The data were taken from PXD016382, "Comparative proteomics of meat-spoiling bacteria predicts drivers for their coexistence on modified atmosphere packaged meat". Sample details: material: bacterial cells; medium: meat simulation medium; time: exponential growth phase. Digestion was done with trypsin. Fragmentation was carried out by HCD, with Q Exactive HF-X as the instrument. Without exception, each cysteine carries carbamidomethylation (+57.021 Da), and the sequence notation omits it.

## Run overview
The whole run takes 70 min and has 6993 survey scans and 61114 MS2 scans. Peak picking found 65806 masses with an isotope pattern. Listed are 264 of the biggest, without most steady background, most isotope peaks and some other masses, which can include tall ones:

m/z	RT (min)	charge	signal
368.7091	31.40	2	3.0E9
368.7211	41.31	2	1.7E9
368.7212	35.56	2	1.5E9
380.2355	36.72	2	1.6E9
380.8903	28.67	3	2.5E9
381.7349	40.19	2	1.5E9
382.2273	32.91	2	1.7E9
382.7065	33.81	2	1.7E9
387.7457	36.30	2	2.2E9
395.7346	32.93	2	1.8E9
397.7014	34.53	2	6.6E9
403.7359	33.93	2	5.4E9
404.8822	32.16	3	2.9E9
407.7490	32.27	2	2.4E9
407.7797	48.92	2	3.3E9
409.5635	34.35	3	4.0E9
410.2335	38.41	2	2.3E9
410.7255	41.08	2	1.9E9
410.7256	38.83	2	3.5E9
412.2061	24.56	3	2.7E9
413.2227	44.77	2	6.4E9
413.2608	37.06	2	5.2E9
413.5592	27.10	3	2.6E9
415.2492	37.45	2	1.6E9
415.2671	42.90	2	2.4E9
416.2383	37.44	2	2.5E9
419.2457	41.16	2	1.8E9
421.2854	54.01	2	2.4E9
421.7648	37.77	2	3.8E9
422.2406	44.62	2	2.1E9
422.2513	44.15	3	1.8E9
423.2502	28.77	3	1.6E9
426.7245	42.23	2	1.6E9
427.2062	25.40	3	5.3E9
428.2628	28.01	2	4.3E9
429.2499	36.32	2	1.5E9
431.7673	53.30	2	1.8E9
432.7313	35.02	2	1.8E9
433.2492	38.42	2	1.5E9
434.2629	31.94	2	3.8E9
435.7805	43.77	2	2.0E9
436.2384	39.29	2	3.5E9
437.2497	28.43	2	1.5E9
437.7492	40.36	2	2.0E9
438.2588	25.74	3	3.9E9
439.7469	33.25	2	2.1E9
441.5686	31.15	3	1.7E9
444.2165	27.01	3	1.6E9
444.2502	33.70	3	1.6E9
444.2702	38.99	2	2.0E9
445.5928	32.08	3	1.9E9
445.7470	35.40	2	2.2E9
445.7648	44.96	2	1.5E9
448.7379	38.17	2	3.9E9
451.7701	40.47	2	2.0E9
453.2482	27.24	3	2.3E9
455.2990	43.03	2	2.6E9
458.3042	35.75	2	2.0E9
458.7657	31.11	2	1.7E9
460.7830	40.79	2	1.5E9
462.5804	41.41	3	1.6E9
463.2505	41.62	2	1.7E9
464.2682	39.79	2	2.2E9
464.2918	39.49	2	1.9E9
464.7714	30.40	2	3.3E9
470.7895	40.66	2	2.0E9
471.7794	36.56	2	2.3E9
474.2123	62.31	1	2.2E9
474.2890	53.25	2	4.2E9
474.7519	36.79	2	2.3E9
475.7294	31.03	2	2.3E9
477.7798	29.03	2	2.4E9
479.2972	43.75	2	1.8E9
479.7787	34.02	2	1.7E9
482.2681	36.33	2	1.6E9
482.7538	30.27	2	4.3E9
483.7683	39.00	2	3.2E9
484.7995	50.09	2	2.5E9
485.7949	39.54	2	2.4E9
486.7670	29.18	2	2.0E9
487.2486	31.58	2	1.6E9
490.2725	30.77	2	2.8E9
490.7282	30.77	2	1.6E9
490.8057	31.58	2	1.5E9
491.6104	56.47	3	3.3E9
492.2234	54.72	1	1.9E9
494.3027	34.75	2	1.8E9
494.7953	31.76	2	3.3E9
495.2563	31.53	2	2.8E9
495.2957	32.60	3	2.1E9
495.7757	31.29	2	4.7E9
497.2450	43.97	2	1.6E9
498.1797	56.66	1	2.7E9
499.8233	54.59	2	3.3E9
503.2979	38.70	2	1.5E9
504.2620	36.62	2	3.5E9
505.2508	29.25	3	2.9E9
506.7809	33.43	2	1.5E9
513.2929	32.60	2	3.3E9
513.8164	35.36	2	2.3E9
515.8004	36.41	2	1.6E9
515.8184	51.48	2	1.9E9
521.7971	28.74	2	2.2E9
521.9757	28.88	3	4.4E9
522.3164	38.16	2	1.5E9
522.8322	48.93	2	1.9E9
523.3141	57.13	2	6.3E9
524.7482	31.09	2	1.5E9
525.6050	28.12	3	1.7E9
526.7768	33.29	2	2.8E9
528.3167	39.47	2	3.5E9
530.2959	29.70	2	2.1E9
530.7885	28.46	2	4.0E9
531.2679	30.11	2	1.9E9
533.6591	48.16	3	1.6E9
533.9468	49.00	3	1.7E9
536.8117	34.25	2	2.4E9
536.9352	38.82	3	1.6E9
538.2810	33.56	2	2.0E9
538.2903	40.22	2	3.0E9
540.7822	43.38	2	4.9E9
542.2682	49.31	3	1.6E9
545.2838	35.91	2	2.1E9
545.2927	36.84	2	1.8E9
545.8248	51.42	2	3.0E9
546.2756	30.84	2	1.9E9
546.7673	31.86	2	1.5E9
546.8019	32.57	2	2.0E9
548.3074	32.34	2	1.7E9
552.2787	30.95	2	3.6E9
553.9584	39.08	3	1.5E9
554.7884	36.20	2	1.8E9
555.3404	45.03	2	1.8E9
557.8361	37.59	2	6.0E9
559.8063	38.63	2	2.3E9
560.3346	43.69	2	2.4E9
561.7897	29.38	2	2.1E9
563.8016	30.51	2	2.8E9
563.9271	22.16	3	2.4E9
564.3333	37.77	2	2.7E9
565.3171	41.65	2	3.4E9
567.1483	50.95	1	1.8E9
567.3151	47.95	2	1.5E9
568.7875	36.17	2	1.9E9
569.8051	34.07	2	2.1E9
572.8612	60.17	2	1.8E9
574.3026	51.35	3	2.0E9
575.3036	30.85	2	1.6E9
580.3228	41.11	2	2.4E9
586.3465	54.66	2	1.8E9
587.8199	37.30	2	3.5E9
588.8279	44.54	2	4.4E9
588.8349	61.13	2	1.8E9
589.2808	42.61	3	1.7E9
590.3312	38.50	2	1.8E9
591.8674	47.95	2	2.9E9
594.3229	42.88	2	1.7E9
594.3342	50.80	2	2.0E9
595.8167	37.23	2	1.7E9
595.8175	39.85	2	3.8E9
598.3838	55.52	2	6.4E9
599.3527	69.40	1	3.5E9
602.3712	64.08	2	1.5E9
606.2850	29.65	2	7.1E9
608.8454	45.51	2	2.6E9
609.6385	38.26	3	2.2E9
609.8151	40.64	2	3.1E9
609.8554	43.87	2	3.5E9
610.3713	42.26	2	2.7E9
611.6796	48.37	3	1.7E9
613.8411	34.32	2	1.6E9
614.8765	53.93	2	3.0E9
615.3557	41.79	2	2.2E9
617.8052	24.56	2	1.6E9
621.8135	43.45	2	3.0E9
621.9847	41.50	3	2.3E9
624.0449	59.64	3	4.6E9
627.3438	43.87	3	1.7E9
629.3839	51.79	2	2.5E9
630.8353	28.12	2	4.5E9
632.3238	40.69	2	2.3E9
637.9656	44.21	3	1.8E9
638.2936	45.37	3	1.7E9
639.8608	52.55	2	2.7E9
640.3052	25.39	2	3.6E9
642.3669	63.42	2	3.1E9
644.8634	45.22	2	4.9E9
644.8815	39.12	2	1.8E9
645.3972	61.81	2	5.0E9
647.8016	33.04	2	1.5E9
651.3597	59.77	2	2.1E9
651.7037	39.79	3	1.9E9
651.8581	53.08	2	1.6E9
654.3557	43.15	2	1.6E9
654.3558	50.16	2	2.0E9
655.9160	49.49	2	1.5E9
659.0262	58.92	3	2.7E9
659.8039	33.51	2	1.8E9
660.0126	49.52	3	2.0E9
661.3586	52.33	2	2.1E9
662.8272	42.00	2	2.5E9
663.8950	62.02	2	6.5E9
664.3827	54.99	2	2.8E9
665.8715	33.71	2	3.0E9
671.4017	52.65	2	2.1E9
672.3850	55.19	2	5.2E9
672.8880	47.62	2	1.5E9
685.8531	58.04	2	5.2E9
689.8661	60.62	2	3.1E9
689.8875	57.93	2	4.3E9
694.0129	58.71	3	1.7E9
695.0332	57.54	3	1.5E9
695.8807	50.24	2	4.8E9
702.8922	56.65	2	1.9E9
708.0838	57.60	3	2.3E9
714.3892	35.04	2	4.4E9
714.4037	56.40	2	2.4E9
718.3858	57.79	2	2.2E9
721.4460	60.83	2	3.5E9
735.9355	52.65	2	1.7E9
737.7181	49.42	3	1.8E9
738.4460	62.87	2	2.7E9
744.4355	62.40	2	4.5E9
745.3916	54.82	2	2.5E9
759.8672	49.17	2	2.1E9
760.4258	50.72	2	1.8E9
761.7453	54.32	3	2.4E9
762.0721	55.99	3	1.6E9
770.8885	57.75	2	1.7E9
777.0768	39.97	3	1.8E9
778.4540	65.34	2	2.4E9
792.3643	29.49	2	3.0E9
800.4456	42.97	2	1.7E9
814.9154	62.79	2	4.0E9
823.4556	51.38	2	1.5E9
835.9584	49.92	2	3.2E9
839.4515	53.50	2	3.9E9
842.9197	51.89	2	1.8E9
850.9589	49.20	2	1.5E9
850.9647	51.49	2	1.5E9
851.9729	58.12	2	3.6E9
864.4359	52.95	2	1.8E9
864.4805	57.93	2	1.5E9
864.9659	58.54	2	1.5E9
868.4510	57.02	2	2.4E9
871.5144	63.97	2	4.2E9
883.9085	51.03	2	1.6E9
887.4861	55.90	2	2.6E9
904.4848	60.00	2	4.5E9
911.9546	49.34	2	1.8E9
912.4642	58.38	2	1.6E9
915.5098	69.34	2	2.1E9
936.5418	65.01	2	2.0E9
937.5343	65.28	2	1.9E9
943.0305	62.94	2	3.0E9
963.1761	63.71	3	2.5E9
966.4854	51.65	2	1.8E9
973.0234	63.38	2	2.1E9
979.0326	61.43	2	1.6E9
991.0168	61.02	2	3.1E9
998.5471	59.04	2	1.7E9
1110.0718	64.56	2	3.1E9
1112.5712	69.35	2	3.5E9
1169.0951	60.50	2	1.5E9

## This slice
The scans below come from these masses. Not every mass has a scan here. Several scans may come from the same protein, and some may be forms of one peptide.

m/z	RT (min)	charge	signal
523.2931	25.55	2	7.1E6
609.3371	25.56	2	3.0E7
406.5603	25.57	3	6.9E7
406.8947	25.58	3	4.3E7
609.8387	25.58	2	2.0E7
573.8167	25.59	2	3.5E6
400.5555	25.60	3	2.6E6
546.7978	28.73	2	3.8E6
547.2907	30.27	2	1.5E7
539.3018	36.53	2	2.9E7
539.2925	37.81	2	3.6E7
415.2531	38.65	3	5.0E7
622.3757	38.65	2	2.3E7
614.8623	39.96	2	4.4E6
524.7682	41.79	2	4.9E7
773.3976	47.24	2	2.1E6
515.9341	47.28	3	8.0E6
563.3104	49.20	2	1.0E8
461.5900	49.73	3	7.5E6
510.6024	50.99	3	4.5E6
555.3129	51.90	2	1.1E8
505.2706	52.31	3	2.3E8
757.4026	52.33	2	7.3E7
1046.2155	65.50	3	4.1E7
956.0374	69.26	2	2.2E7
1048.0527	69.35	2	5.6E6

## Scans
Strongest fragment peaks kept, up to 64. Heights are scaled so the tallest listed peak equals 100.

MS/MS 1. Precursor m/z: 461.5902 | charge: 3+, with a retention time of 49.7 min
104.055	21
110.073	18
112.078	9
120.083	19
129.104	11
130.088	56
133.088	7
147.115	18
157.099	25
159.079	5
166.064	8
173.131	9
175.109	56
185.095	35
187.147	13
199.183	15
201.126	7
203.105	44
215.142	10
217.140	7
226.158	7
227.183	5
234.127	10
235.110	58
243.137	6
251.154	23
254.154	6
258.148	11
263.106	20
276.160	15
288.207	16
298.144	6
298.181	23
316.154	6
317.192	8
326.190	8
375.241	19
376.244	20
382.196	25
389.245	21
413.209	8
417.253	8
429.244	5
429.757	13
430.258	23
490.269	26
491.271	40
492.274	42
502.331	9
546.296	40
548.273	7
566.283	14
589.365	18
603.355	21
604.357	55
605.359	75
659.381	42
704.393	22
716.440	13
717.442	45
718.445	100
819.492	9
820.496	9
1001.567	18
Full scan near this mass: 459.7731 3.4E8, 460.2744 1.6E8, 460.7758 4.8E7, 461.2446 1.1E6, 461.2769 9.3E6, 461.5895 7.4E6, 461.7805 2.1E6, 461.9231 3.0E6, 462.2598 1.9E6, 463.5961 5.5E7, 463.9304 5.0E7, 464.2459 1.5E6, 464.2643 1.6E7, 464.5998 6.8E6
Best candidate: MLHPSIDSLLEK - 99%
Peak annotations: 130.088 = y(1)-NH3, 382.196 = b(3), 298.181 = int(PSI), 704.393 = y(6), 104.055 = M immonium, 389.245 = y(3), 589.365 = y(5), 1001.567 = y(9), 110.073 = H immonium, 147.115 = y(1), 276.160 = y(2), 566.283 = b(5), 258.148 = y(2)-H2O, 129.104 = y(1)-H2O, 502.331 = y(4), 413.209 = int(PSID), 217.140 = a(2), 548.273 = b(5)-H2O, 298.144 = int(SID-H2O), 316.154 = int(SID)

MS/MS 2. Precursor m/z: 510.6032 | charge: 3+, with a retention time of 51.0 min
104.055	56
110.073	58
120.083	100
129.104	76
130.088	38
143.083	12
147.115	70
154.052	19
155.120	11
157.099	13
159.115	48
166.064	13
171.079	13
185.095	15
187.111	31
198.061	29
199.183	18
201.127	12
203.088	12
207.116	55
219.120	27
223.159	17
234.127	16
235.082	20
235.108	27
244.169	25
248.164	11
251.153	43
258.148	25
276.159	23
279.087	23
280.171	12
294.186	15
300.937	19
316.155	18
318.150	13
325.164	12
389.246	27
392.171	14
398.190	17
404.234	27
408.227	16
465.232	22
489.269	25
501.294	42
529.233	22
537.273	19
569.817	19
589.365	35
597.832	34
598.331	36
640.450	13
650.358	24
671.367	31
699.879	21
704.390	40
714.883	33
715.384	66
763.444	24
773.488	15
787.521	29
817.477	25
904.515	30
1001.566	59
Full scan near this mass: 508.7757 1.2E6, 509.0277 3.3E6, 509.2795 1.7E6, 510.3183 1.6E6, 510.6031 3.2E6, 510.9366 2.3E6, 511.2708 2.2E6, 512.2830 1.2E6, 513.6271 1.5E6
Relative to scan 1, this peptide measures about 147.04 Da heavier. The peaks in common include scan 1's y(1), y(2), y(3), y(5), y(6) and y(9). Moved by the same mass: scan 1's b(3) to 529.233 (b(4) here).
Best candidate: MM(ox)LHPSIDSLLEK - 80%; else M(ox)MLHPSIDSLLEK - 15%
Peak annotations, assuming the first: 129.104 = y(1)-H2O, 147.115 = y(1), 1001.566 = y(9), 110.073 = H immonium, 104.055 = M immonium, 704.390 = y(6), 130.088 = y(1)-NH3, 589.365 = y(5), 904.515 = y(8), 389.246 = y(3), 489.269 = p-CH4SO+++, 258.148 = y(2)-H2O, 817.477 = y(7), 276.159 = y(2), 279.087 = b(2), 529.233 = b(4), 465.232 = b(4)-CH4SO, 699.879 = y(12)++, 569.817 = y(10)++, 316.155 = int(SID), 398.190 = int(M(ox)LH), 392.171 = b(3)
Likely interfering peptide: VSFSTDKLIENFK, 3+, precursor 509.95. Ions: 187.111 = b(2), 294.186 = y(2), 408.227 = y(3), 537.273 = y(4), 650.358 = y(5), 763.444 = y(6)

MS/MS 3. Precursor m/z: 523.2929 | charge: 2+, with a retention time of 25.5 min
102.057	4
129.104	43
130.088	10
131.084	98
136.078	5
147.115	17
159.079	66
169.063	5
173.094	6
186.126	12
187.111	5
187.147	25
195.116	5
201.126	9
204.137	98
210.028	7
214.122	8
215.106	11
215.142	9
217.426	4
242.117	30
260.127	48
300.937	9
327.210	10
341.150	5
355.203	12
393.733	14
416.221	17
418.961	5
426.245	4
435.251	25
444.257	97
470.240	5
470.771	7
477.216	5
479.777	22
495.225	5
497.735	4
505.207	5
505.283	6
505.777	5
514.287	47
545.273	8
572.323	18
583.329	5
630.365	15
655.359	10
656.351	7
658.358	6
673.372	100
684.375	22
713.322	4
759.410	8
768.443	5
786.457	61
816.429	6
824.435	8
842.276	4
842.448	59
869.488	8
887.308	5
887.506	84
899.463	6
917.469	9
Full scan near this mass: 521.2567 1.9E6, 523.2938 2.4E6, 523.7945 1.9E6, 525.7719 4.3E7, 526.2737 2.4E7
Best candidate: SATLTRPDGK - 99%
Peak annotations: 673.372 = y(6), 204.137 = y(2), 131.084 = a(2), 444.257 = y(8)++, 887.506 = y(8), 159.079 = b(2), 786.457 = y(7), 842.448 = b(8), 260.127 = b(3), 514.287 = p-H2O++, 129.104 = y(1)-H2O, 242.117 = b(3)-H2O, 435.251 = y(8)-H2O++, 187.147 = int(TL-CO), 479.777 = y(9)++, 572.323 = y(5), 147.115 = y(1), 416.221 = y(4), 630.365 = b(6), 393.733 = y(7)++, 355.203 = b(4)-H2O, 186.126 = y(2)-H2O, 130.088 = y(1)-NH3, 655.359 = y(6)-H2O, 215.142 = int(TL), 824.435 = b(8)-H2O, 869.488 = y(8)-H2O, 470.771 = y(9)-H2O++, 656.351 = y(6)-NH3, 899.463 = b(9), 173.094 = int(AT), 187.111 = y(2)-NH3, 768.443 = y(7)-H2O, 470.240 = int(TRPD)

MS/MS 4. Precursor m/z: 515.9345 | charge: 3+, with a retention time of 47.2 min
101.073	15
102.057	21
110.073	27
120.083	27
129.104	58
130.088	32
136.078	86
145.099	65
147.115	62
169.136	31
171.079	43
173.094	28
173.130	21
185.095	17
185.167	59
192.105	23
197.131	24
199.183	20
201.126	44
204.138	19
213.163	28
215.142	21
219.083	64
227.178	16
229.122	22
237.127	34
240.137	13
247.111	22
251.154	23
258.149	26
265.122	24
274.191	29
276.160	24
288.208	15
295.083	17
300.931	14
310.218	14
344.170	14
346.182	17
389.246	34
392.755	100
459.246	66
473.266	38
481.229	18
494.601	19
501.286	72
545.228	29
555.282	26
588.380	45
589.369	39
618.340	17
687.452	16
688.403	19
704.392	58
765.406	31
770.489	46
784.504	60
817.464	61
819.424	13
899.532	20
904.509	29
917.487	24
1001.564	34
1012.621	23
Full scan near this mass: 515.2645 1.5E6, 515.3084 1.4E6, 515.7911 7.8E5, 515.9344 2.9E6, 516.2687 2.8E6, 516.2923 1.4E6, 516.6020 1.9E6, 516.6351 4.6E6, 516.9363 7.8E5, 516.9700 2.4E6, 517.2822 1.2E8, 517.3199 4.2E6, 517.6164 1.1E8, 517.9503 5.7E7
Compared with scan 1, this peptide measures about 163.03 Da heavier. The peaks in common include scan 1's y(1), y(2), y(3), y(5), y(6) and y(9). Moved by the same mass: that scan's b(3) to 545.228 (b(4) here).
Best candidate: M(ox)M(ox)LHPSIDSLLEK - 99%
Peak annotations: 501.286 = y(9)++, 147.115 = y(1), 129.104 = y(1)-H2O, 704.392 = y(6), 589.369 = y(5), 389.246 = y(3), 1001.564 = y(9), 130.088 = y(1)-NH3, 545.228 = b(4), 904.509 = y(8), 110.073 = H immonium, 258.149 = y(2)-H2O, 276.160 = y(2), 102.057 = E immonium, 494.601 = p-CH4SO+++, 481.229 = b(4)-CH4SO, 295.083 = b(2), 344.170 = b(3)-CH4SO

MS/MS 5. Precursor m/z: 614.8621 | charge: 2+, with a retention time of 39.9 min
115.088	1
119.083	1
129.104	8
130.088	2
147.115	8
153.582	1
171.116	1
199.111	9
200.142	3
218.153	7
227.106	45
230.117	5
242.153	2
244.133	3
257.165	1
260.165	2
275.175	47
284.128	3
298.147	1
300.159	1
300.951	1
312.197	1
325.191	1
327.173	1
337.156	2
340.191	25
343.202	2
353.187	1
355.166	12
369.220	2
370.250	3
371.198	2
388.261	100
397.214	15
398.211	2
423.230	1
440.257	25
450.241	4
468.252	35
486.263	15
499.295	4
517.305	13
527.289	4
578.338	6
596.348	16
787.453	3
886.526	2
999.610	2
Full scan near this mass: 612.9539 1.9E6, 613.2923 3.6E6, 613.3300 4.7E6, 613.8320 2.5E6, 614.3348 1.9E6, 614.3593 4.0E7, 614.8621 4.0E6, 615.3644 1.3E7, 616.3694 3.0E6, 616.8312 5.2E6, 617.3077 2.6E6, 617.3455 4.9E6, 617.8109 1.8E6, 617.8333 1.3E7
Best candidate: TQLVAQNISVR - 90%
Peak annotations: 230.117 = b(2), 787.453 = y(7), 999.610 = y(9), 343.202 = b(3), 886.526 = y(8), 257.165 = y(2)-NH3, 325.191 = b(3)-H2O

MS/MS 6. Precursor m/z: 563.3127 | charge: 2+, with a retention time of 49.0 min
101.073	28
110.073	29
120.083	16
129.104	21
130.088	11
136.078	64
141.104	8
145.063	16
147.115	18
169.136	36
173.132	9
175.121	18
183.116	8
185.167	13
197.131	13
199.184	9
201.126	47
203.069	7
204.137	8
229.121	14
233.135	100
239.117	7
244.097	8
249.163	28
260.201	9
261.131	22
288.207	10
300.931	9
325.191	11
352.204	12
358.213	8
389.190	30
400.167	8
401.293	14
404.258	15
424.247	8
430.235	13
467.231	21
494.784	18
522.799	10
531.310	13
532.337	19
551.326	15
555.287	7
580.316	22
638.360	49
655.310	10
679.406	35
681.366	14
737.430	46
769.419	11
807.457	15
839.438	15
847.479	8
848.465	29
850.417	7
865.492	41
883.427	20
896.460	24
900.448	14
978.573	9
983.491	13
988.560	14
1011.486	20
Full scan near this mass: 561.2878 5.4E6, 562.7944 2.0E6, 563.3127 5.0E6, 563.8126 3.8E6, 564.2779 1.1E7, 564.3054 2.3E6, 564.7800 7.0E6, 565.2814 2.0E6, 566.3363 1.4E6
Best candidate: M(ox)LQVSFGSLK - 99%
Peak annotations: 233.135 = a(2), 638.360 = y(6), 737.430 = y(7), 865.492 = y(8), 389.190 = b(3), 848.465 = y(8)-NH3, 101.073 = Q immonium, 261.131 = b(2), 129.104 = y(1)-H2O, 147.115 = y(1), 120.083 = F immonium, 404.258 = y(4), 551.326 = y(5), 531.310 = p-CH4SO++, 197.131 = b(2)-CH4SO, 325.191 = b(3)-CH4SO, 130.088 = y(1)-NH3, 260.201 = y(2), 978.573 = y(9), 847.479 = y(8)-H2O, 424.247 = y(8)-H2O++
Likely interfering peptide: SGSGCFMLIR, 2+, precursor 564.28. Ions: 145.063 = b(2), 175.121 = y(1), 288.207 = y(2), 401.293 = y(3), 532.337 = y(4), 679.406 = y(5), 839.438 = y(6), 896.460 = y(7), 983.491 = y(8)

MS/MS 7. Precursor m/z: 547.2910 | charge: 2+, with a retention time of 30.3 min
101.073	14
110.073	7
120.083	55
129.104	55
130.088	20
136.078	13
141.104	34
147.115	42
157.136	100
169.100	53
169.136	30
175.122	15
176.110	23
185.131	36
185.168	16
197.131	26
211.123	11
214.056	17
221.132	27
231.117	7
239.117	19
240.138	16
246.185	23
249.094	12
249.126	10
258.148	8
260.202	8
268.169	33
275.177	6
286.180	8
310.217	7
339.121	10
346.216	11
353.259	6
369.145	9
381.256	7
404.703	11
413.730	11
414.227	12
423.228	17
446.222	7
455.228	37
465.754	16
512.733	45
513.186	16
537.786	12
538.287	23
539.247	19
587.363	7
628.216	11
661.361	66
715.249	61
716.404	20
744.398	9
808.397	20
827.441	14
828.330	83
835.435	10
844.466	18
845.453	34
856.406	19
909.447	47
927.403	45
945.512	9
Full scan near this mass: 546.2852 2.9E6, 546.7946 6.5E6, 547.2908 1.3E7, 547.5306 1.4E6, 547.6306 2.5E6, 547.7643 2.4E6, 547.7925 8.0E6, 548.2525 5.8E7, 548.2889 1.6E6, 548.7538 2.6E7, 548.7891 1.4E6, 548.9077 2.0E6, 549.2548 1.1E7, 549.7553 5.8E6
Best candidate: AITM(ox)N(deam)GTQLK - 90%
Peak annotations: 157.136 = a(2), 661.361 = y(6), 129.104 = y(1)-H2O, 909.447 = y(8), 147.115 = y(1), 455.228 = y(8)++, 185.131 = b(2), 845.453 = y(8)-CH4SO, 268.169 = b(3)-H2O, 538.287 = p-H2O++, 808.397 = y(7), 130.088 = y(1)-NH3, 423.228 = y(8)-CH4SO++, 101.073 = Q immonium, 404.703 = y(7)++, 744.398 = y(7)-CH4SO, 286.180 = b(3), 260.202 = y(2), 446.222 = y(8)-H2O++

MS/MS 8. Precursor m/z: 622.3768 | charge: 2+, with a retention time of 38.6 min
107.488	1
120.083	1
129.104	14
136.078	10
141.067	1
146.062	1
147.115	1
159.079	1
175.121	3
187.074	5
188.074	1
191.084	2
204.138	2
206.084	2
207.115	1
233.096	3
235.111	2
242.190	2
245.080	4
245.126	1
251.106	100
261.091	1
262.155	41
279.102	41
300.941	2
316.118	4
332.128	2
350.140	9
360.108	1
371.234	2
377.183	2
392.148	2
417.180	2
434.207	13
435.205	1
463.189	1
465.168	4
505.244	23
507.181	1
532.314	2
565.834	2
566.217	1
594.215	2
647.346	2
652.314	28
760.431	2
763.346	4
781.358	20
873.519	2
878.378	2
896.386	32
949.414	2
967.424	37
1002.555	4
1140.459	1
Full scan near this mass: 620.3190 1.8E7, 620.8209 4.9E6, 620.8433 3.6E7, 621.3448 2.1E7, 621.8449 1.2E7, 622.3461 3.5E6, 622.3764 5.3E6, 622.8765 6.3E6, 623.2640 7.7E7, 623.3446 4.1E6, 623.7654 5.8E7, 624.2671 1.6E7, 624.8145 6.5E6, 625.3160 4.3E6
Best candidate: LKELIDGGTIGK - 90%
Peak annotations: 129.104 = y(1)-H2O, 1002.555 = y(10), 204.138 = y(2), 242.190 = b(2), 760.431 = y(8), 873.519 = y(9), 647.346 = y(7), 371.234 = b(3), 532.314 = y(6), 565.834 = y(11)++, 147.115 = y(1)
Likely interfering peptide: DYADEFAGDSR, 2+, precursor 623.26. Ions: 175.121 = y(1), 262.155 = y(2), 279.102 = b(2), 350.140 = b(3), 377.183 = y(3), 434.207 = y(4), 465.168 = b(4), 505.244 = y(5), 594.215 = b(5), 652.314 = y(6), 781.358 = y(7), 896.386 = y(8), 967.424 = y(9)

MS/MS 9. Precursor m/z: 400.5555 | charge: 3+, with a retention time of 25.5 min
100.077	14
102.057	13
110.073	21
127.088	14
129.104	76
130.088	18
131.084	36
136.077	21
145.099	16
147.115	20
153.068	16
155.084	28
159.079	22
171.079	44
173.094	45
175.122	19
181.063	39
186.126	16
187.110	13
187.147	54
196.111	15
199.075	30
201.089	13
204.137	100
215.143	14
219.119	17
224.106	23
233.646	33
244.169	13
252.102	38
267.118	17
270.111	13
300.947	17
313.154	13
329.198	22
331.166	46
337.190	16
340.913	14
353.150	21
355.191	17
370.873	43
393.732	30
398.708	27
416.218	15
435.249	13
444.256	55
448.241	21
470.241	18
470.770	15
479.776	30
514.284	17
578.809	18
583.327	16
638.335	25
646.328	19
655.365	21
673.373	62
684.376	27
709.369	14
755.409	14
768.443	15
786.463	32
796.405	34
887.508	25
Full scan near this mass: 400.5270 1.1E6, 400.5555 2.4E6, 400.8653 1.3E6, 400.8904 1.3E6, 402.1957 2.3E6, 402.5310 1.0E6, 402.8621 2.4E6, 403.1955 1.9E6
Best candidate: no confident match

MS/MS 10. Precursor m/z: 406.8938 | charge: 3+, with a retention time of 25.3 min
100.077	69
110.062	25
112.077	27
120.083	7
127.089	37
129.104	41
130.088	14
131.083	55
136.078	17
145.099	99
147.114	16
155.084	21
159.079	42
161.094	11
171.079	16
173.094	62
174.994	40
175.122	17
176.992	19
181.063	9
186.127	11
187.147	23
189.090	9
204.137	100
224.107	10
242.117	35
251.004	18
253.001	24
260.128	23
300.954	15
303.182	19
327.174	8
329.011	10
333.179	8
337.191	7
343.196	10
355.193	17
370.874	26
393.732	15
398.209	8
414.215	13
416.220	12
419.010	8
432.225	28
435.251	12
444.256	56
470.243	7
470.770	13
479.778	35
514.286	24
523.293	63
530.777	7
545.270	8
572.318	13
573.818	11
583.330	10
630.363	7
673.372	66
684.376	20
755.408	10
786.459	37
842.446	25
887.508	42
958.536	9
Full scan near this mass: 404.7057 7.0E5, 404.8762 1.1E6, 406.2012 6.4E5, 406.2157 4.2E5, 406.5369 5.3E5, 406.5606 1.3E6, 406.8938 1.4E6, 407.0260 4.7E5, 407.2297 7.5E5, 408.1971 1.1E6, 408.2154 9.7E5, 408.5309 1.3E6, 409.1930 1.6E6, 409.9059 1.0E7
Best candidate: ATSATLTRPDGK via the M+1 peak - 99%
Peak annotations: 204.137 = y(2), 145.099 = a(2), 673.372 = y(6), 523.293 = y(10)++, 173.094 = b(2), 444.256 = y(8)++, 131.083 = int(SA-CO), 887.508 = y(8), 159.079 = int(SA), 129.104 = y(1)-H2O, 786.459 = y(7), 242.117 = b(3)-H2O, 479.778 = y(9)++, 514.286 = y(10)-H2O++, 260.128 = b(3), 155.084 = b(2)-H2O, 147.114 = y(1), 171.079 = int(TS-H2O), 393.732 = y(7)++, 130.088 = y(1)-NH3, 470.770 = y(9)-H2O++, 572.318 = y(5), 416.220 = y(4), 435.251 = y(8)-H2O++, 186.127 = y(2)-H2O, 161.094 = int(TS-CO), 573.818 = y(11)++, 958.536 = y(9), 189.090 = int(TS), 398.209 = y(4)-H2O, 470.243 = int(TRPD), 337.191 = y(6)++

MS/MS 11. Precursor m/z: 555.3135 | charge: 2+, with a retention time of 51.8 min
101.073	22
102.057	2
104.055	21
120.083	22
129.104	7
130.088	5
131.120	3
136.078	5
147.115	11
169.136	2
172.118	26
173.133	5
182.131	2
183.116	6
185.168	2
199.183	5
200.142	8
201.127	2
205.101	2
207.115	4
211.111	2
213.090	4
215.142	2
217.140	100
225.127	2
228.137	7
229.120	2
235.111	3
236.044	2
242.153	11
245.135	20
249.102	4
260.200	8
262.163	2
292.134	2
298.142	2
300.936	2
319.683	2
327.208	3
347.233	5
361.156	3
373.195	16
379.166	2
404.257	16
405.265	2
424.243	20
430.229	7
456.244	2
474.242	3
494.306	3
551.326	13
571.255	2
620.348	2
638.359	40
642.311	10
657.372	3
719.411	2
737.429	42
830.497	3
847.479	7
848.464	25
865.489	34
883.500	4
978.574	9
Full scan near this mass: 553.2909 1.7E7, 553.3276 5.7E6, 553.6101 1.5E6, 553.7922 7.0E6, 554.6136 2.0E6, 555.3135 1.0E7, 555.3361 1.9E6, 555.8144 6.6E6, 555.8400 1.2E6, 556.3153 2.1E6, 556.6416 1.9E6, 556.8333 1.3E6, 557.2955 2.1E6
Against scan 6, the neutral mass is about 16.00 Da lighter. Recurring here: scan 6's y(1), y(2), y(4), y(5), y(6), y(7), y(8) and y(9). Shifted by that mass: that scan's b(2) to 245.135, b(3) to 373.195.
Best candidate: MLQVSFGSLK - 99%
Peak annotations: 217.140 = a(2), 737.429 = y(7), 638.359 = y(6), 865.489 = y(8), 848.464 = y(8)-NH3, 101.073 = Q immonium, 120.083 = F immonium, 104.055 = M immonium, 424.243 = y(8)-H2O++, 245.135 = b(2), 404.257 = y(4), 373.195 = b(3), 551.326 = y(5), 242.153 = int(LQ), 147.115 = y(1), 978.574 = y(9), 200.142 = int(QV-CO), 260.200 = y(2), 129.104 = y(1)-H2O, 847.479 = y(8)-H2O, 228.137 = int(QV), 183.116 = int(SL-H2O), 347.233 = y(3), 173.133 = int(SL-CO), 130.088 = y(1)-NH3, 207.115 = int(SF-CO), 235.111 = int(SF), 719.411 = y(7)-H2O, 292.134 = int(SFG), 201.127 = int(SL), 205.101 = int(FG), 379.166 = int(SFGS), 620.348 = y(6)-H2O, 319.683 = y(6)++

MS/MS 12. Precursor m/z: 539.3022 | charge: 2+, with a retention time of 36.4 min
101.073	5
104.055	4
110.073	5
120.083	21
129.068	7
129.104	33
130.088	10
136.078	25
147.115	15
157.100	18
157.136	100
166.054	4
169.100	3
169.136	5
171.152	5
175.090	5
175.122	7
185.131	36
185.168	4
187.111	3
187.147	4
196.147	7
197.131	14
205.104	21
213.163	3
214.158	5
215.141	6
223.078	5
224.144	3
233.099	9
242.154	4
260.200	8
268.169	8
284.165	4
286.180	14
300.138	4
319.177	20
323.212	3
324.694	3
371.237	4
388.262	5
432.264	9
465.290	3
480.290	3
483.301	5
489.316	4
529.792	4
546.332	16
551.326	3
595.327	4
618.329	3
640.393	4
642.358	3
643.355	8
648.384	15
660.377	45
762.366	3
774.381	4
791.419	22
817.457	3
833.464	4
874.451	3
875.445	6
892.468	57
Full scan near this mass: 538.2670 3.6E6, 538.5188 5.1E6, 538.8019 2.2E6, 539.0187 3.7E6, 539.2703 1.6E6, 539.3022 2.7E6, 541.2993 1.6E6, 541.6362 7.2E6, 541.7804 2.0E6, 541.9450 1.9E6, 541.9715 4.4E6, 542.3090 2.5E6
Best candidate: AITMNGTQLK via the M+1 peak - 99%
Peak annotations: 157.136 = a(2), 892.468 = y(8), 660.377 = y(6), 185.131 = b(2), 129.104 = y(1)-H2O, 791.419 = y(7), 205.104 = int(TM-CO), 546.332 = y(5), 147.115 = y(1), 286.180 = b(3), 197.131 = int(IT-H2O), 130.088 = y(1)-NH3, 233.099 = int(TM), 268.169 = b(3)-H2O, 260.200 = y(2), 643.355 = y(6)-NH3, 875.445 = y(8)-NH3, 215.141 = int(IT), 101.073 = Q immonium, 214.158 = int(QL-CO), 388.262 = y(3), 187.147 = int(IT-CO), 242.154 = int(QL), 371.237 = y(3)-NH3, 529.792 = p-H2O++, 104.055 = M immonium, 874.451 = y(8)-H2O

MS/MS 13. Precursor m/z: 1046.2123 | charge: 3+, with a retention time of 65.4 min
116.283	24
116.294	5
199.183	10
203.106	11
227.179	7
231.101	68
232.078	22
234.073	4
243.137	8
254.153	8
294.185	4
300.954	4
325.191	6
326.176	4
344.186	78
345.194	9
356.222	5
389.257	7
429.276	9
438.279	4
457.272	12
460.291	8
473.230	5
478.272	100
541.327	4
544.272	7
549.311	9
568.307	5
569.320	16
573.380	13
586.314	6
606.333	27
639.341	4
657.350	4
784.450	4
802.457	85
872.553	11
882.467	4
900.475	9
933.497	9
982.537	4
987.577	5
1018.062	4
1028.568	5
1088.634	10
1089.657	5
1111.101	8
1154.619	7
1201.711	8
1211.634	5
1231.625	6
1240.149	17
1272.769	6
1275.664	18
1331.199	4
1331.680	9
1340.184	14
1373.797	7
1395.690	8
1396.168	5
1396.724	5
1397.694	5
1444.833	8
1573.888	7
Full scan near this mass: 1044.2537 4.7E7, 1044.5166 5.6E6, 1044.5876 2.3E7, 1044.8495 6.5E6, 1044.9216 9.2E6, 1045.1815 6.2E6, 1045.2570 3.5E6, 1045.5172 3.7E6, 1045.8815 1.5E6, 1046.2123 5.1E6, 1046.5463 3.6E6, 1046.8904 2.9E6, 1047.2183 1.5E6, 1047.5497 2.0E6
Best candidate: TELIEAGNSGEALNYEATALTDWILANKK via the M+1 peak - 99%
Peak annotations: 344.186 = b(3), 231.101 = b(2), 1275.664 = y(24)++, 1240.149 = y(23)++, 1340.184 = y(25)++, 573.380 = y(5), 457.272 = b(4), 203.106 = a(2), 872.553 = y(7), 1088.634 = y(9), 199.183 = int(LI-CO), 1331.680 = y(25)-NH3++, 429.276 = a(4), 1111.101 = y(20)++, 1444.833 = y(13), 460.291 = y(4), 243.137 = int(EL), 1201.711 = y(10), 227.179 = int(LI), 389.257 = y(3), 1154.619 = y(21)++, 1373.797 = y(12), 1573.888 = y(14), 586.314 = b(5), 1231.625 = y(23)-NH3++, 1396.724 = y(26)++, 987.577 = y(8), 356.222 = int(ELI), 1211.634 = y(22)++, 568.307 = b(5)-H2O, 639.341 = b(6)-H2O, 982.537 = y(17)++, 1018.062 = y(18)++, 657.350 = b(6), 326.176 = b(3)-H2O

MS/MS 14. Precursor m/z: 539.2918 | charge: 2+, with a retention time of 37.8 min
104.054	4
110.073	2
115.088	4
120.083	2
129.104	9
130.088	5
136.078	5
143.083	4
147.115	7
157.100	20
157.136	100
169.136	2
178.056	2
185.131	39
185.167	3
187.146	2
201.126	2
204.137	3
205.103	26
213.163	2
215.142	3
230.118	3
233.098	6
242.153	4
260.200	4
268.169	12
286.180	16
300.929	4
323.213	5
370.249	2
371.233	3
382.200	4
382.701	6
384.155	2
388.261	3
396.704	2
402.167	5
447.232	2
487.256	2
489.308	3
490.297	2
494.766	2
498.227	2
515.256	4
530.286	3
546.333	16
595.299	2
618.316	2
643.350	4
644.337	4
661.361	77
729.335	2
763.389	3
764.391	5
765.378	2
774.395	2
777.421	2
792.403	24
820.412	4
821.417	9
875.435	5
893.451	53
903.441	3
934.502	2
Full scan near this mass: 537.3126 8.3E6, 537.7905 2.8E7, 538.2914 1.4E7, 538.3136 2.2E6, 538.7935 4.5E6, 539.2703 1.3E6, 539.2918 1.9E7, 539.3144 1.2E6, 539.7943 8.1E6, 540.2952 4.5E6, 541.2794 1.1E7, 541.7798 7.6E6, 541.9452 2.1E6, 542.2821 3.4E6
Relative to scan 7, the neutral mass is about 16.00 Da lighter. The peaks in common include scan 7's b(2), b(3), y(1), y(2) and y(6). Shifted by that mass, divided by the ion's charge: that scan's y(7) to 792.403, y(7)++ to 396.704, y(8) to 893.451, y(8)++ to 447.232.
Best candidate: AITMN(deam)GTQLK - 99%
Peak annotations: 157.136 = a(2), 661.361 = y(6), 893.451 = y(8), 185.131 = b(2), 205.103 = int(TM-CO), 792.403 = y(7), 546.333 = y(5), 286.180 = b(3), 268.169 = b(3)-H2O, 129.104 = y(1)-H2O, 147.115 = y(1), 233.098 = int(TM), 402.167 = int(N(deam)GTQ), 130.088 = y(1)-NH3, 875.435 = y(8)-H2O, 644.337 = y(6)-NH3, 104.054 = M immonium, 242.153 = int(QL), 260.200 = y(2), 643.350 = y(6)-H2O, 530.286 = p-H2O++, 489.308 = y(4), 388.261 = y(3), 215.142 = int(IT), 371.233 = y(3)-NH3, 230.118 = int(TQ), 494.766 = y(9)-H2O++, 447.232 = y(8)++, 396.704 = y(7)++, 370.249 = y(3)-H2O, 187.146 = int(IT-CO), 774.395 = y(7)-H2O

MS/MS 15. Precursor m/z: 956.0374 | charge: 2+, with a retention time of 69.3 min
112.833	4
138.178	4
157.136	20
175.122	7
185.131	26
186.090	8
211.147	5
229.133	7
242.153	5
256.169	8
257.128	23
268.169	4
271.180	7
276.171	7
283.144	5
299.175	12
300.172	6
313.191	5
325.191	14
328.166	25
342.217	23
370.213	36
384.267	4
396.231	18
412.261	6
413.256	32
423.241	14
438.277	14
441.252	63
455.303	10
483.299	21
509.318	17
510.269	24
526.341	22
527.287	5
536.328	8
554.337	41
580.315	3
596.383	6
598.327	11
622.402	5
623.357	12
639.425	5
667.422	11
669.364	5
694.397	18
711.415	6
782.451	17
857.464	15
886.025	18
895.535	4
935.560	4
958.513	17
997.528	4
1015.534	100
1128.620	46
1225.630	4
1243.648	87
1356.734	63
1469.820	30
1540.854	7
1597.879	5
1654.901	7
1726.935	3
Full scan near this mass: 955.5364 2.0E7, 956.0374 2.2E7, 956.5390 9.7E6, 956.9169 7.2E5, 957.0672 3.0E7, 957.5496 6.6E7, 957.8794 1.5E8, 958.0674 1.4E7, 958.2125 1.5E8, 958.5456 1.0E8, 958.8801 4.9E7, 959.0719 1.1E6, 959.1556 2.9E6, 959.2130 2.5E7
Best candidate: ALAGGALLDIGTYALSFTR via the M+1 peak - 99%
Peak annotations: 1015.534 = y(9), 1243.648 = y(11), 441.252 = b(6), 1356.734 = y(12), 1128.620 = y(10), 554.337 = b(7), 370.213 = b(5), 413.256 = a(6), 1469.820 = y(13), 185.131 = b(2), 510.269 = y(4), 257.128 = int(AGGA), 342.217 = a(5), 526.341 = a(7), 157.136 = a(2), 694.397 = y(6), 958.513 = y(8), 782.451 = b(9), 857.464 = y(7), 423.241 = y(3), 299.175 = int(LAGG), 623.357 = y(5), 667.422 = b(8), 186.090 = int(AGG), 536.328 = b(7)-H2O, 256.169 = b(3), 1654.901 = y(16), 175.122 = y(1), 1540.854 = y(14), 276.171 = y(2), 242.153 = int(LAG), 1597.879 = y(15), 639.425 = a(8), 313.191 = b(4), 997.528 = y(9)-H2O, 895.535 = b(10), 1225.630 = y(11)-H2O

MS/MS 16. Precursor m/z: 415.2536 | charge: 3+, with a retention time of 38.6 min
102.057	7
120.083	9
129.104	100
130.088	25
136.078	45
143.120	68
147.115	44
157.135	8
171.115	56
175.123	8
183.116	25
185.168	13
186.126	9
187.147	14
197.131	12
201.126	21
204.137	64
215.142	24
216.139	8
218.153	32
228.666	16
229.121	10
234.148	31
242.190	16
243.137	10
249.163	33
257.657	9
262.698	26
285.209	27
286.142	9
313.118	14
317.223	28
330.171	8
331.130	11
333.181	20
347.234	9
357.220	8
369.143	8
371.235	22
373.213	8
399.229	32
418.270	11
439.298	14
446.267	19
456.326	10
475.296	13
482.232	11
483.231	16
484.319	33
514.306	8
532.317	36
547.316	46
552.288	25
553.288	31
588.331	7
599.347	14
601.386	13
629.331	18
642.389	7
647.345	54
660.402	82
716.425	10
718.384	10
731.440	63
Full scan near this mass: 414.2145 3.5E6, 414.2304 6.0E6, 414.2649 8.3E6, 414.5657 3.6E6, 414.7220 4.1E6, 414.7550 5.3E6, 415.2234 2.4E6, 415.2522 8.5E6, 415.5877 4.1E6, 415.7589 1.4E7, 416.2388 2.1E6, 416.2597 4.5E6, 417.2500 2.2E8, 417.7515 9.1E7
Same neutral mass as scan 8, at another charge and at about the same time. Shared peaks include scan 8's b(2), b(3), y(1), y(2), y(6) and y(7).
Best candidate: LKELIDGGTIGK - 99%
Peak annotations: 129.104 = y(1)-H2O, 204.137 = y(2), 647.345 = y(7), 147.115 = y(1), 532.317 = y(6), 484.319 = b(4), 399.229 = int(LIDG), 234.148 = b(4)-NH3++, 317.223 = y(3), 130.088 = y(1)-NH3, 371.235 = b(3), 201.126 = y(4)-NH3++, 629.331 = y(7)-H2O, 242.190 = b(2), 475.296 = y(5), 331.130 = int(DGGT), 418.270 = y(4), 456.326 = a(4), 186.126 = y(2)-H2O, 257.657 = y(6)-H2O++, 286.142 = int(IDG), 514.306 = y(6)-H2O, 102.057 = E immonium
Likely interfering peptide: VALTIDAK, 2+, precursor 415.76. Ions: 171.115 = b(2), 218.153 = y(2), 333.181 = y(3), 446.267 = y(4), 547.316 = y(5), 660.402 = y(6), 731.440 = y(7)

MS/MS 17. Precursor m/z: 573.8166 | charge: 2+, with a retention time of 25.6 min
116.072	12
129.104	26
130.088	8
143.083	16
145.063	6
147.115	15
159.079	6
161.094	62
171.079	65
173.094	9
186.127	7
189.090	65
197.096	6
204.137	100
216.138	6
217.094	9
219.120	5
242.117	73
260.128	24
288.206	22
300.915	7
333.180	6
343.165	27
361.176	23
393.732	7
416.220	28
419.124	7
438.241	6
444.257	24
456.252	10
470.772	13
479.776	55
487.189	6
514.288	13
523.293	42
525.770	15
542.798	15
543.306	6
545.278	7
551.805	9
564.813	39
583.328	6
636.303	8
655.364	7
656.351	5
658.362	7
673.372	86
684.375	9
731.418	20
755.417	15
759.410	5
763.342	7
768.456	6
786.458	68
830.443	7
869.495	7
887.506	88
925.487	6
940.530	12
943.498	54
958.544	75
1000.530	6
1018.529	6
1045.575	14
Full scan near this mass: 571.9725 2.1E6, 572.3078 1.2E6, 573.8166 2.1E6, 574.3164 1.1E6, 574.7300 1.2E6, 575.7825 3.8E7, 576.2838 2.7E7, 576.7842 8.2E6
Compared with scan 3, the neutral mass is about 101.05 Da heavier. The peaks in common include that scan's y(2), y(4), y(6), y(7), y(7)++, y(8), y(8)++ and y(9)++. Moved by the same mass: that scan's b(2) to 260.128 (b(3) here), b(3) to 361.176 (b(4) here), b(6) to 731.418 (b(7) here), b(8) to 943.498 (b(9) here).
Best candidate: TSATLTRPDGK - 99%
Peak annotations: 204.137 = y(2), 887.506 = y(8), 673.372 = y(6), 958.544 = y(9), 242.117 = b(3)-H2O, 786.458 = y(7), 171.079 = b(2)-H2O, 189.090 = b(2), 161.094 = a(2), 479.776 = y(9)++, 943.498 = b(9), 523.293 = y(10)++, 564.813 = p-H2O++, 416.220 = y(4), 343.165 = b(4)-H2O, 129.104 = y(1)-H2O, 444.257 = y(8)++, 260.128 = b(3), 361.176 = b(4), 731.418 = b(7), 147.115 = y(1), 1045.575 = y(10), 470.772 = y(9)-H2O++, 514.288 = y(10)-H2O++, 940.530 = y(9)-H2O, 456.252 = b(5)-H2O, 173.094 = int(AT), 130.088 = y(1)-NH3, 869.495 = y(8)-H2O, 655.364 = y(6)-H2O, 186.127 = y(2)-H2O, 393.732 = y(7)++, 159.079 = int(SA), 925.487 = b(9)-H2O, 333.180 = a(4), 656.351 = y(6)-NH3

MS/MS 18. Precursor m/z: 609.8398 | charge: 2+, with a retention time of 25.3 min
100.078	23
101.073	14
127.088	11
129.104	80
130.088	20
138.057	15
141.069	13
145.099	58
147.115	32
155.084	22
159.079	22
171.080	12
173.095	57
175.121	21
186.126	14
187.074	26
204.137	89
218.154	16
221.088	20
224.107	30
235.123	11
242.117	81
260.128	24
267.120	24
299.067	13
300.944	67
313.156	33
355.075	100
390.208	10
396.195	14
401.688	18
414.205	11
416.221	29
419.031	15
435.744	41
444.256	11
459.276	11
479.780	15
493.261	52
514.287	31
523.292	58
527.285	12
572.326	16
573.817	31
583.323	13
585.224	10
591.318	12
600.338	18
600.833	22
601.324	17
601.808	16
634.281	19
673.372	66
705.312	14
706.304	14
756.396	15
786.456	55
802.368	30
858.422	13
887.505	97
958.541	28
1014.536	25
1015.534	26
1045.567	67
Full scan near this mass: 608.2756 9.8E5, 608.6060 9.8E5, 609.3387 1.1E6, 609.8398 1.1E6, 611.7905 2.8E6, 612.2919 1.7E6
Best candidate: ATSATLTRPDGK via the M+1 peak - 99%
Peak annotations: 887.505 = y(8), 204.137 = y(2), 242.117 = b(3)-H2O, 129.104 = y(1)-H2O, 1045.567 = y(10), 673.372 = y(6), 523.292 = y(10)++, 145.099 = a(2), 173.095 = b(2), 786.456 = y(7), 435.744 = y(8)-NH3++, 313.156 = b(4)-H2O, 147.115 = y(1), 573.817 = y(11)++, 514.287 = y(10)-H2O++, 416.221 = y(4), 958.541 = y(9), 1015.534 = b(10) 13C, 1014.536 = b(10), 260.128 = b(3), 159.079 = int(SA), 155.084 = b(2)-H2O, 130.088 = y(1)-NH3, 600.338 = p-H2O++, 572.326 = y(5), 479.780 = y(9)++, 186.126 = y(2)-H2O, 141.069 = int(SA-H2O), 527.285 = b(6)-H2O, 414.205 = b(5)-H2O, 444.256 = y(8)++

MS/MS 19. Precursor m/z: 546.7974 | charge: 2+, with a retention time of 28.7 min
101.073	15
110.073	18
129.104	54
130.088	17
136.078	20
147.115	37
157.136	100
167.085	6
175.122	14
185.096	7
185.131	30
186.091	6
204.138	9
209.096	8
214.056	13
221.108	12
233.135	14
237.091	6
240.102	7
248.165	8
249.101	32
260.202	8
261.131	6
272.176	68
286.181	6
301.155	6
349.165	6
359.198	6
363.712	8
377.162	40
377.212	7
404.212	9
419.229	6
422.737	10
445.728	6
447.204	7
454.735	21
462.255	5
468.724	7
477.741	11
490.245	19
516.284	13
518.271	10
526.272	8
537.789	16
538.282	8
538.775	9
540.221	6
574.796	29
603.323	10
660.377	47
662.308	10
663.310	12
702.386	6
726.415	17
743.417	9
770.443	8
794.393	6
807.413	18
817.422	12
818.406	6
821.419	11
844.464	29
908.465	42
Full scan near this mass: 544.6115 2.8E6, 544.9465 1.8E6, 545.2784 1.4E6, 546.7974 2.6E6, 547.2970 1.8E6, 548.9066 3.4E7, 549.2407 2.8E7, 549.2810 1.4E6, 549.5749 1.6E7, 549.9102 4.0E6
Relative to scan 7, this peptide measures about 0.99 Da lighter. The peaks in common include that scan's b(2), b(3), y(1) and y(2). Shifted by that mass, divided by the ion's charge: that scan's y(6) to 660.377, y(7) to 807.413, y(7)++ to 404.212, y(8) to 908.465, y(8)++ to 454.735.
Best candidate: AITM(ox)NGTQLK - 99%
Peak annotations: 157.136 = a(2), 129.104 = y(1)-H2O, 660.377 = y(6), 908.465 = y(8), 147.115 = y(1), 185.131 = b(2), 844.464 = y(8)-CH4SO, 454.735 = y(8)++, 807.413 = y(7), 130.088 = y(1)-NH3, 537.789 = p-H2O++, 101.073 = Q immonium, 422.737 = y(8)-CH4SO++, 404.212 = y(7)++, 743.417 = y(7)-CH4SO, 260.202 = y(2), 538.282 = p-NH3++, 445.728 = y(8)-H2O++, 286.181 = b(3)

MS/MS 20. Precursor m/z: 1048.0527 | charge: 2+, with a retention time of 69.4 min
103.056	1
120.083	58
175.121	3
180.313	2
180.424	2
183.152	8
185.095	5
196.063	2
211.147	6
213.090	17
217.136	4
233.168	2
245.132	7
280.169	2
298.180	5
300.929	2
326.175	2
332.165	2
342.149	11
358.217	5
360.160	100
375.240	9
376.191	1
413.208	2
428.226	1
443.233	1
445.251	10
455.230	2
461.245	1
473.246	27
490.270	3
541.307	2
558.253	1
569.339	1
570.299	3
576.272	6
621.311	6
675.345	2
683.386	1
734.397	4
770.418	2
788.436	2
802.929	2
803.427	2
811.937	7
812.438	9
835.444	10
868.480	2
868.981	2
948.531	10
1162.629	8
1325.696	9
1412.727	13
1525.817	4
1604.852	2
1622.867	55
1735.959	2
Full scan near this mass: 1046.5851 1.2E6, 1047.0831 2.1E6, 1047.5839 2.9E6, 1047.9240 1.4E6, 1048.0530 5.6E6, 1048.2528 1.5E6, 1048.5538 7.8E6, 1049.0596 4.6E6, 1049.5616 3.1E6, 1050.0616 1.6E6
Best candidate: DPFLPLSYDVLTIMDTVR - 90%
Peak annotations: 360.160 = b(3), 120.083 = F immonium, 1622.867 = y(14), 473.246 = b(4), 213.090 = b(2), 1412.727 = y(12), 342.149 = b(3)-H2O, 445.251 = a(4), 835.444 = y(7), 948.531 = y(8), 375.240 = y(3), 1325.696 = y(11), 812.438 = y(14)++ 13C, 1162.629 = y(10), 183.152 = int(LP-CO), 811.937 = y(14)++, 245.132 = int(PF), 211.147 = int(LP), 621.311 = y(5), 576.272 = int(PLSYD), 185.095 = a(2), 358.217 = y(3)-NH3, 298.180 = int(PLS), 217.136 = int(PF-CO), 734.397 = y(6), 1525.817 = y(13), 490.270 = y(4), 175.121 = y(1), 570.299 = b(5), 868.981 = y(15)++ 13C, 332.165 = a(3), 675.345 = int(PLSYDV), 770.418 = b(7), 868.480 = y(15)++, 1735.959 = y(15), 280.169 = int(PLS-H2O), 455.230 = b(4)-H2O, 803.427 = y(14)-NH3++, 1604.852 = y(14)-H2O, 802.929 = y(14)-H2O++, 683.386 = b(6), 461.245 = int(PLSY)

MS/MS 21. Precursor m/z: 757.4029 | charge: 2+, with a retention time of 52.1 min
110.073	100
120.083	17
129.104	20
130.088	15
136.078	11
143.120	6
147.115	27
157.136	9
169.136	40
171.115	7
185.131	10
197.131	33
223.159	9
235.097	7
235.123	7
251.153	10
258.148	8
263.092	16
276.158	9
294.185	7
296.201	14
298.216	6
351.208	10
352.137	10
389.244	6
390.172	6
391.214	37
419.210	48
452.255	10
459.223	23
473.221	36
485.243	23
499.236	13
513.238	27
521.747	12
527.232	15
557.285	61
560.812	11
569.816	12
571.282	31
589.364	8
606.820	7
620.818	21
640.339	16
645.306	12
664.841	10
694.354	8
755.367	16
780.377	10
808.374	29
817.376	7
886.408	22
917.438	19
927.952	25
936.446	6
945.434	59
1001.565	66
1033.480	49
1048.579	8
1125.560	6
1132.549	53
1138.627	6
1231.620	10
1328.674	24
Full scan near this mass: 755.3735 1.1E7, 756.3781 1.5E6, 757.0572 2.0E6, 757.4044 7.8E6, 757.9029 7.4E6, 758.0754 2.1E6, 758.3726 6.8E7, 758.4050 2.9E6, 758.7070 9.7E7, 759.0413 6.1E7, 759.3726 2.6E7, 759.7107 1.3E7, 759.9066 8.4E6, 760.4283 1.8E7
Compared with scan 4, the neutral mass is about 31.99 Da lighter. Shared peaks include scan 4's y(1), y(2), y(3), y(5) and y(9). Moved by the same mass: scan 4's b(2) to 263.092, b(4) to 513.238.
Best candidate: MMLHPSIDSLLEK - 99%
Peak annotations: 110.073 = H immonium, 1001.565 = y(9), 147.115 = y(1), 513.238 = b(4), 485.243 = a(4), 129.104 = y(1)-H2O, 263.092 = b(2), 130.088 = y(1)-NH3, 569.816 = y(10)++, 560.812 = y(10)-H2O++, 276.158 = y(2), 258.148 = y(2)-H2O, 589.364 = y(5), 235.097 = a(2), 1125.560 = b(10), 389.244 = y(3), 1138.627 = y(10)

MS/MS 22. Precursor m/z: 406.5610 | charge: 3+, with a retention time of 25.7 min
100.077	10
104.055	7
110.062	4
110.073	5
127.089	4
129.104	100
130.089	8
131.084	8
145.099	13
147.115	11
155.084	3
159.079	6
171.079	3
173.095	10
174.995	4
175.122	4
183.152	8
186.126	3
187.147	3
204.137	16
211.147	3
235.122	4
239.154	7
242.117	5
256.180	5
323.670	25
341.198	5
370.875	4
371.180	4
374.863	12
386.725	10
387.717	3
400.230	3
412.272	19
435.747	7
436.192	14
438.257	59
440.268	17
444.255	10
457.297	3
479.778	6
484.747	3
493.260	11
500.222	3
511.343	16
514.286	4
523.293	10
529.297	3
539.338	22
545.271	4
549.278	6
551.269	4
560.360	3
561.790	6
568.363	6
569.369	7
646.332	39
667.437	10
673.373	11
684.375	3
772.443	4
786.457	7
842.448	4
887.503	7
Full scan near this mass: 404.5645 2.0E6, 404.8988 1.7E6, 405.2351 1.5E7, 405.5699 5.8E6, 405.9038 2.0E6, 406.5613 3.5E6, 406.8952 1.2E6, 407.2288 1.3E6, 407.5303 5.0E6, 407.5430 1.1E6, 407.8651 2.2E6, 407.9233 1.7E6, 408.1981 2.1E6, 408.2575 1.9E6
Compared with scan 17, this peptide measures about 71.04 Da heavier. The two peak together, so the shorter may have broken off the longer in the ion source. Recurring here: scan 17's y(1), y(2), y(6), y(7), y(8), y(8)++, y(9)++ and y(10)++.
Best candidate: ATSATLTRPDGK - 99%
Peak annotations: 129.104 = y(1)-H2O, 204.137 = y(2), 145.099 = a(2), 147.115 = y(1), 673.373 = y(6), 523.293 = y(10)++, 444.255 = y(8)++, 173.095 = b(2), 130.089 = y(1)-NH3, 887.503 = y(8), 786.457 = y(7), 435.747 = y(8)-NH3++, 479.778 = y(9)++, 242.117 = b(3)-H2O, 514.286 = y(10)-H2O++, 186.126 = y(2)-H2O, 155.084 = b(2)-H2O

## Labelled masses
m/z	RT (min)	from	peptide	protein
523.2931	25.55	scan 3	SATLTRPDGK	Oxidoreductase (A0A2R7ZYM4)
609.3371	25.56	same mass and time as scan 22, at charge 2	ATSATLTRPDGK	Oxidoreductase (A0A2R7ZYM4)
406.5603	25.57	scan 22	ATSATLTRPDGK	Oxidoreductase (A0A2R7ZYM4)
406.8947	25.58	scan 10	ATSATLTRPDGK via the M+1 peak	Oxidoreductase (A0A2R7ZYM4)
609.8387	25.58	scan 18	ATSATLTRPDGK via the M+1 peak	Oxidoreductase (A0A2R7ZYM4)
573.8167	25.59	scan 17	TSATLTRPDGK	Oxidoreductase (A0A2R7ZYM4)
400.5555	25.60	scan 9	unassigned	-
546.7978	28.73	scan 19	AITM(ox)NGTQLK	Oxidoreductase (A0A2R7ZYM4)
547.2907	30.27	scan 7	AITM(ox)N(deam)GTQLK	Oxidoreductase (A0A2R7ZYM4)
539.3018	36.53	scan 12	AITMNGTQLK via the M+1 peak	Oxidoreductase (A0A2R7ZYM4)
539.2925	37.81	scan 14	AITMN(deam)GTQLK	Oxidoreductase (A0A2R7ZYM4)
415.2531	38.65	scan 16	LKELIDGGTIGK	Oxidoreductase (A0A2R7ZYM4)
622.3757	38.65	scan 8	LKELIDGGTIGK	Oxidoreductase (A0A2R7ZYM4)
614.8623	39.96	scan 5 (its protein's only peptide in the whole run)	TQLVAQNISVR	ABC transporter ATP-binding protein (A0A7Z8CZW5) (rests on one peptide)
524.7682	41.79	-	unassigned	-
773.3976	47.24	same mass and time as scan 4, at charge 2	M(ox)M(ox)LHPSIDSLLEK	rpoZ
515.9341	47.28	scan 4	M(ox)M(ox)LHPSIDSLLEK	rpoZ
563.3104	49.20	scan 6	M(ox)LQVSFGSLK	Oxidoreductase (A0A2R7ZYM4)
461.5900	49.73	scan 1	MLHPSIDSLLEK	rpoZ
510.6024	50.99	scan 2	MM(ox)LHPSIDSLLEK (site uncertain)	rpoZ
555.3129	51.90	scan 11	MLQVSFGSLK	Oxidoreductase (A0A2R7ZYM4)
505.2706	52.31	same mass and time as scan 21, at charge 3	MMLHPSIDSLLEK	rpoZ
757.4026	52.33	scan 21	MMLHPSIDSLLEK	rpoZ
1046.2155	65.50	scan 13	TELIEAGNSGEALNYEATALTDWILANKK via the M+1 peak	Oxidoreductase (A0A2R7ZYM4)
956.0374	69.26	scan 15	ALAGGALLDIGTYALSFTR via the M+1 peak	Oxidoreductase (A0A2R7ZYM4)
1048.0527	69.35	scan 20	DPFLPLSYDVLTIMDTVR	Oxidoreductase (A0A2R7ZYM4)

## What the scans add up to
- Scans 1, 2, 4 and 21: 2 peptides of DNA-directed RNA polymerase subunit omega (rpoZ, A0A2R8A1B2). These scans cover residues 1-13 of its 71 residues.
- Scans 3, 6, 7, 8, 10, 11, 12, 13, 14, 15, 16, 17, 18, 19, 20 and 22: 9 peptides of Oxidoreductase (CKN69_01515, A0A2R7ZYM4). These scans cover residues 96-105, 133-144, 147-156, 168-186 and 254-312 of its 322 residues.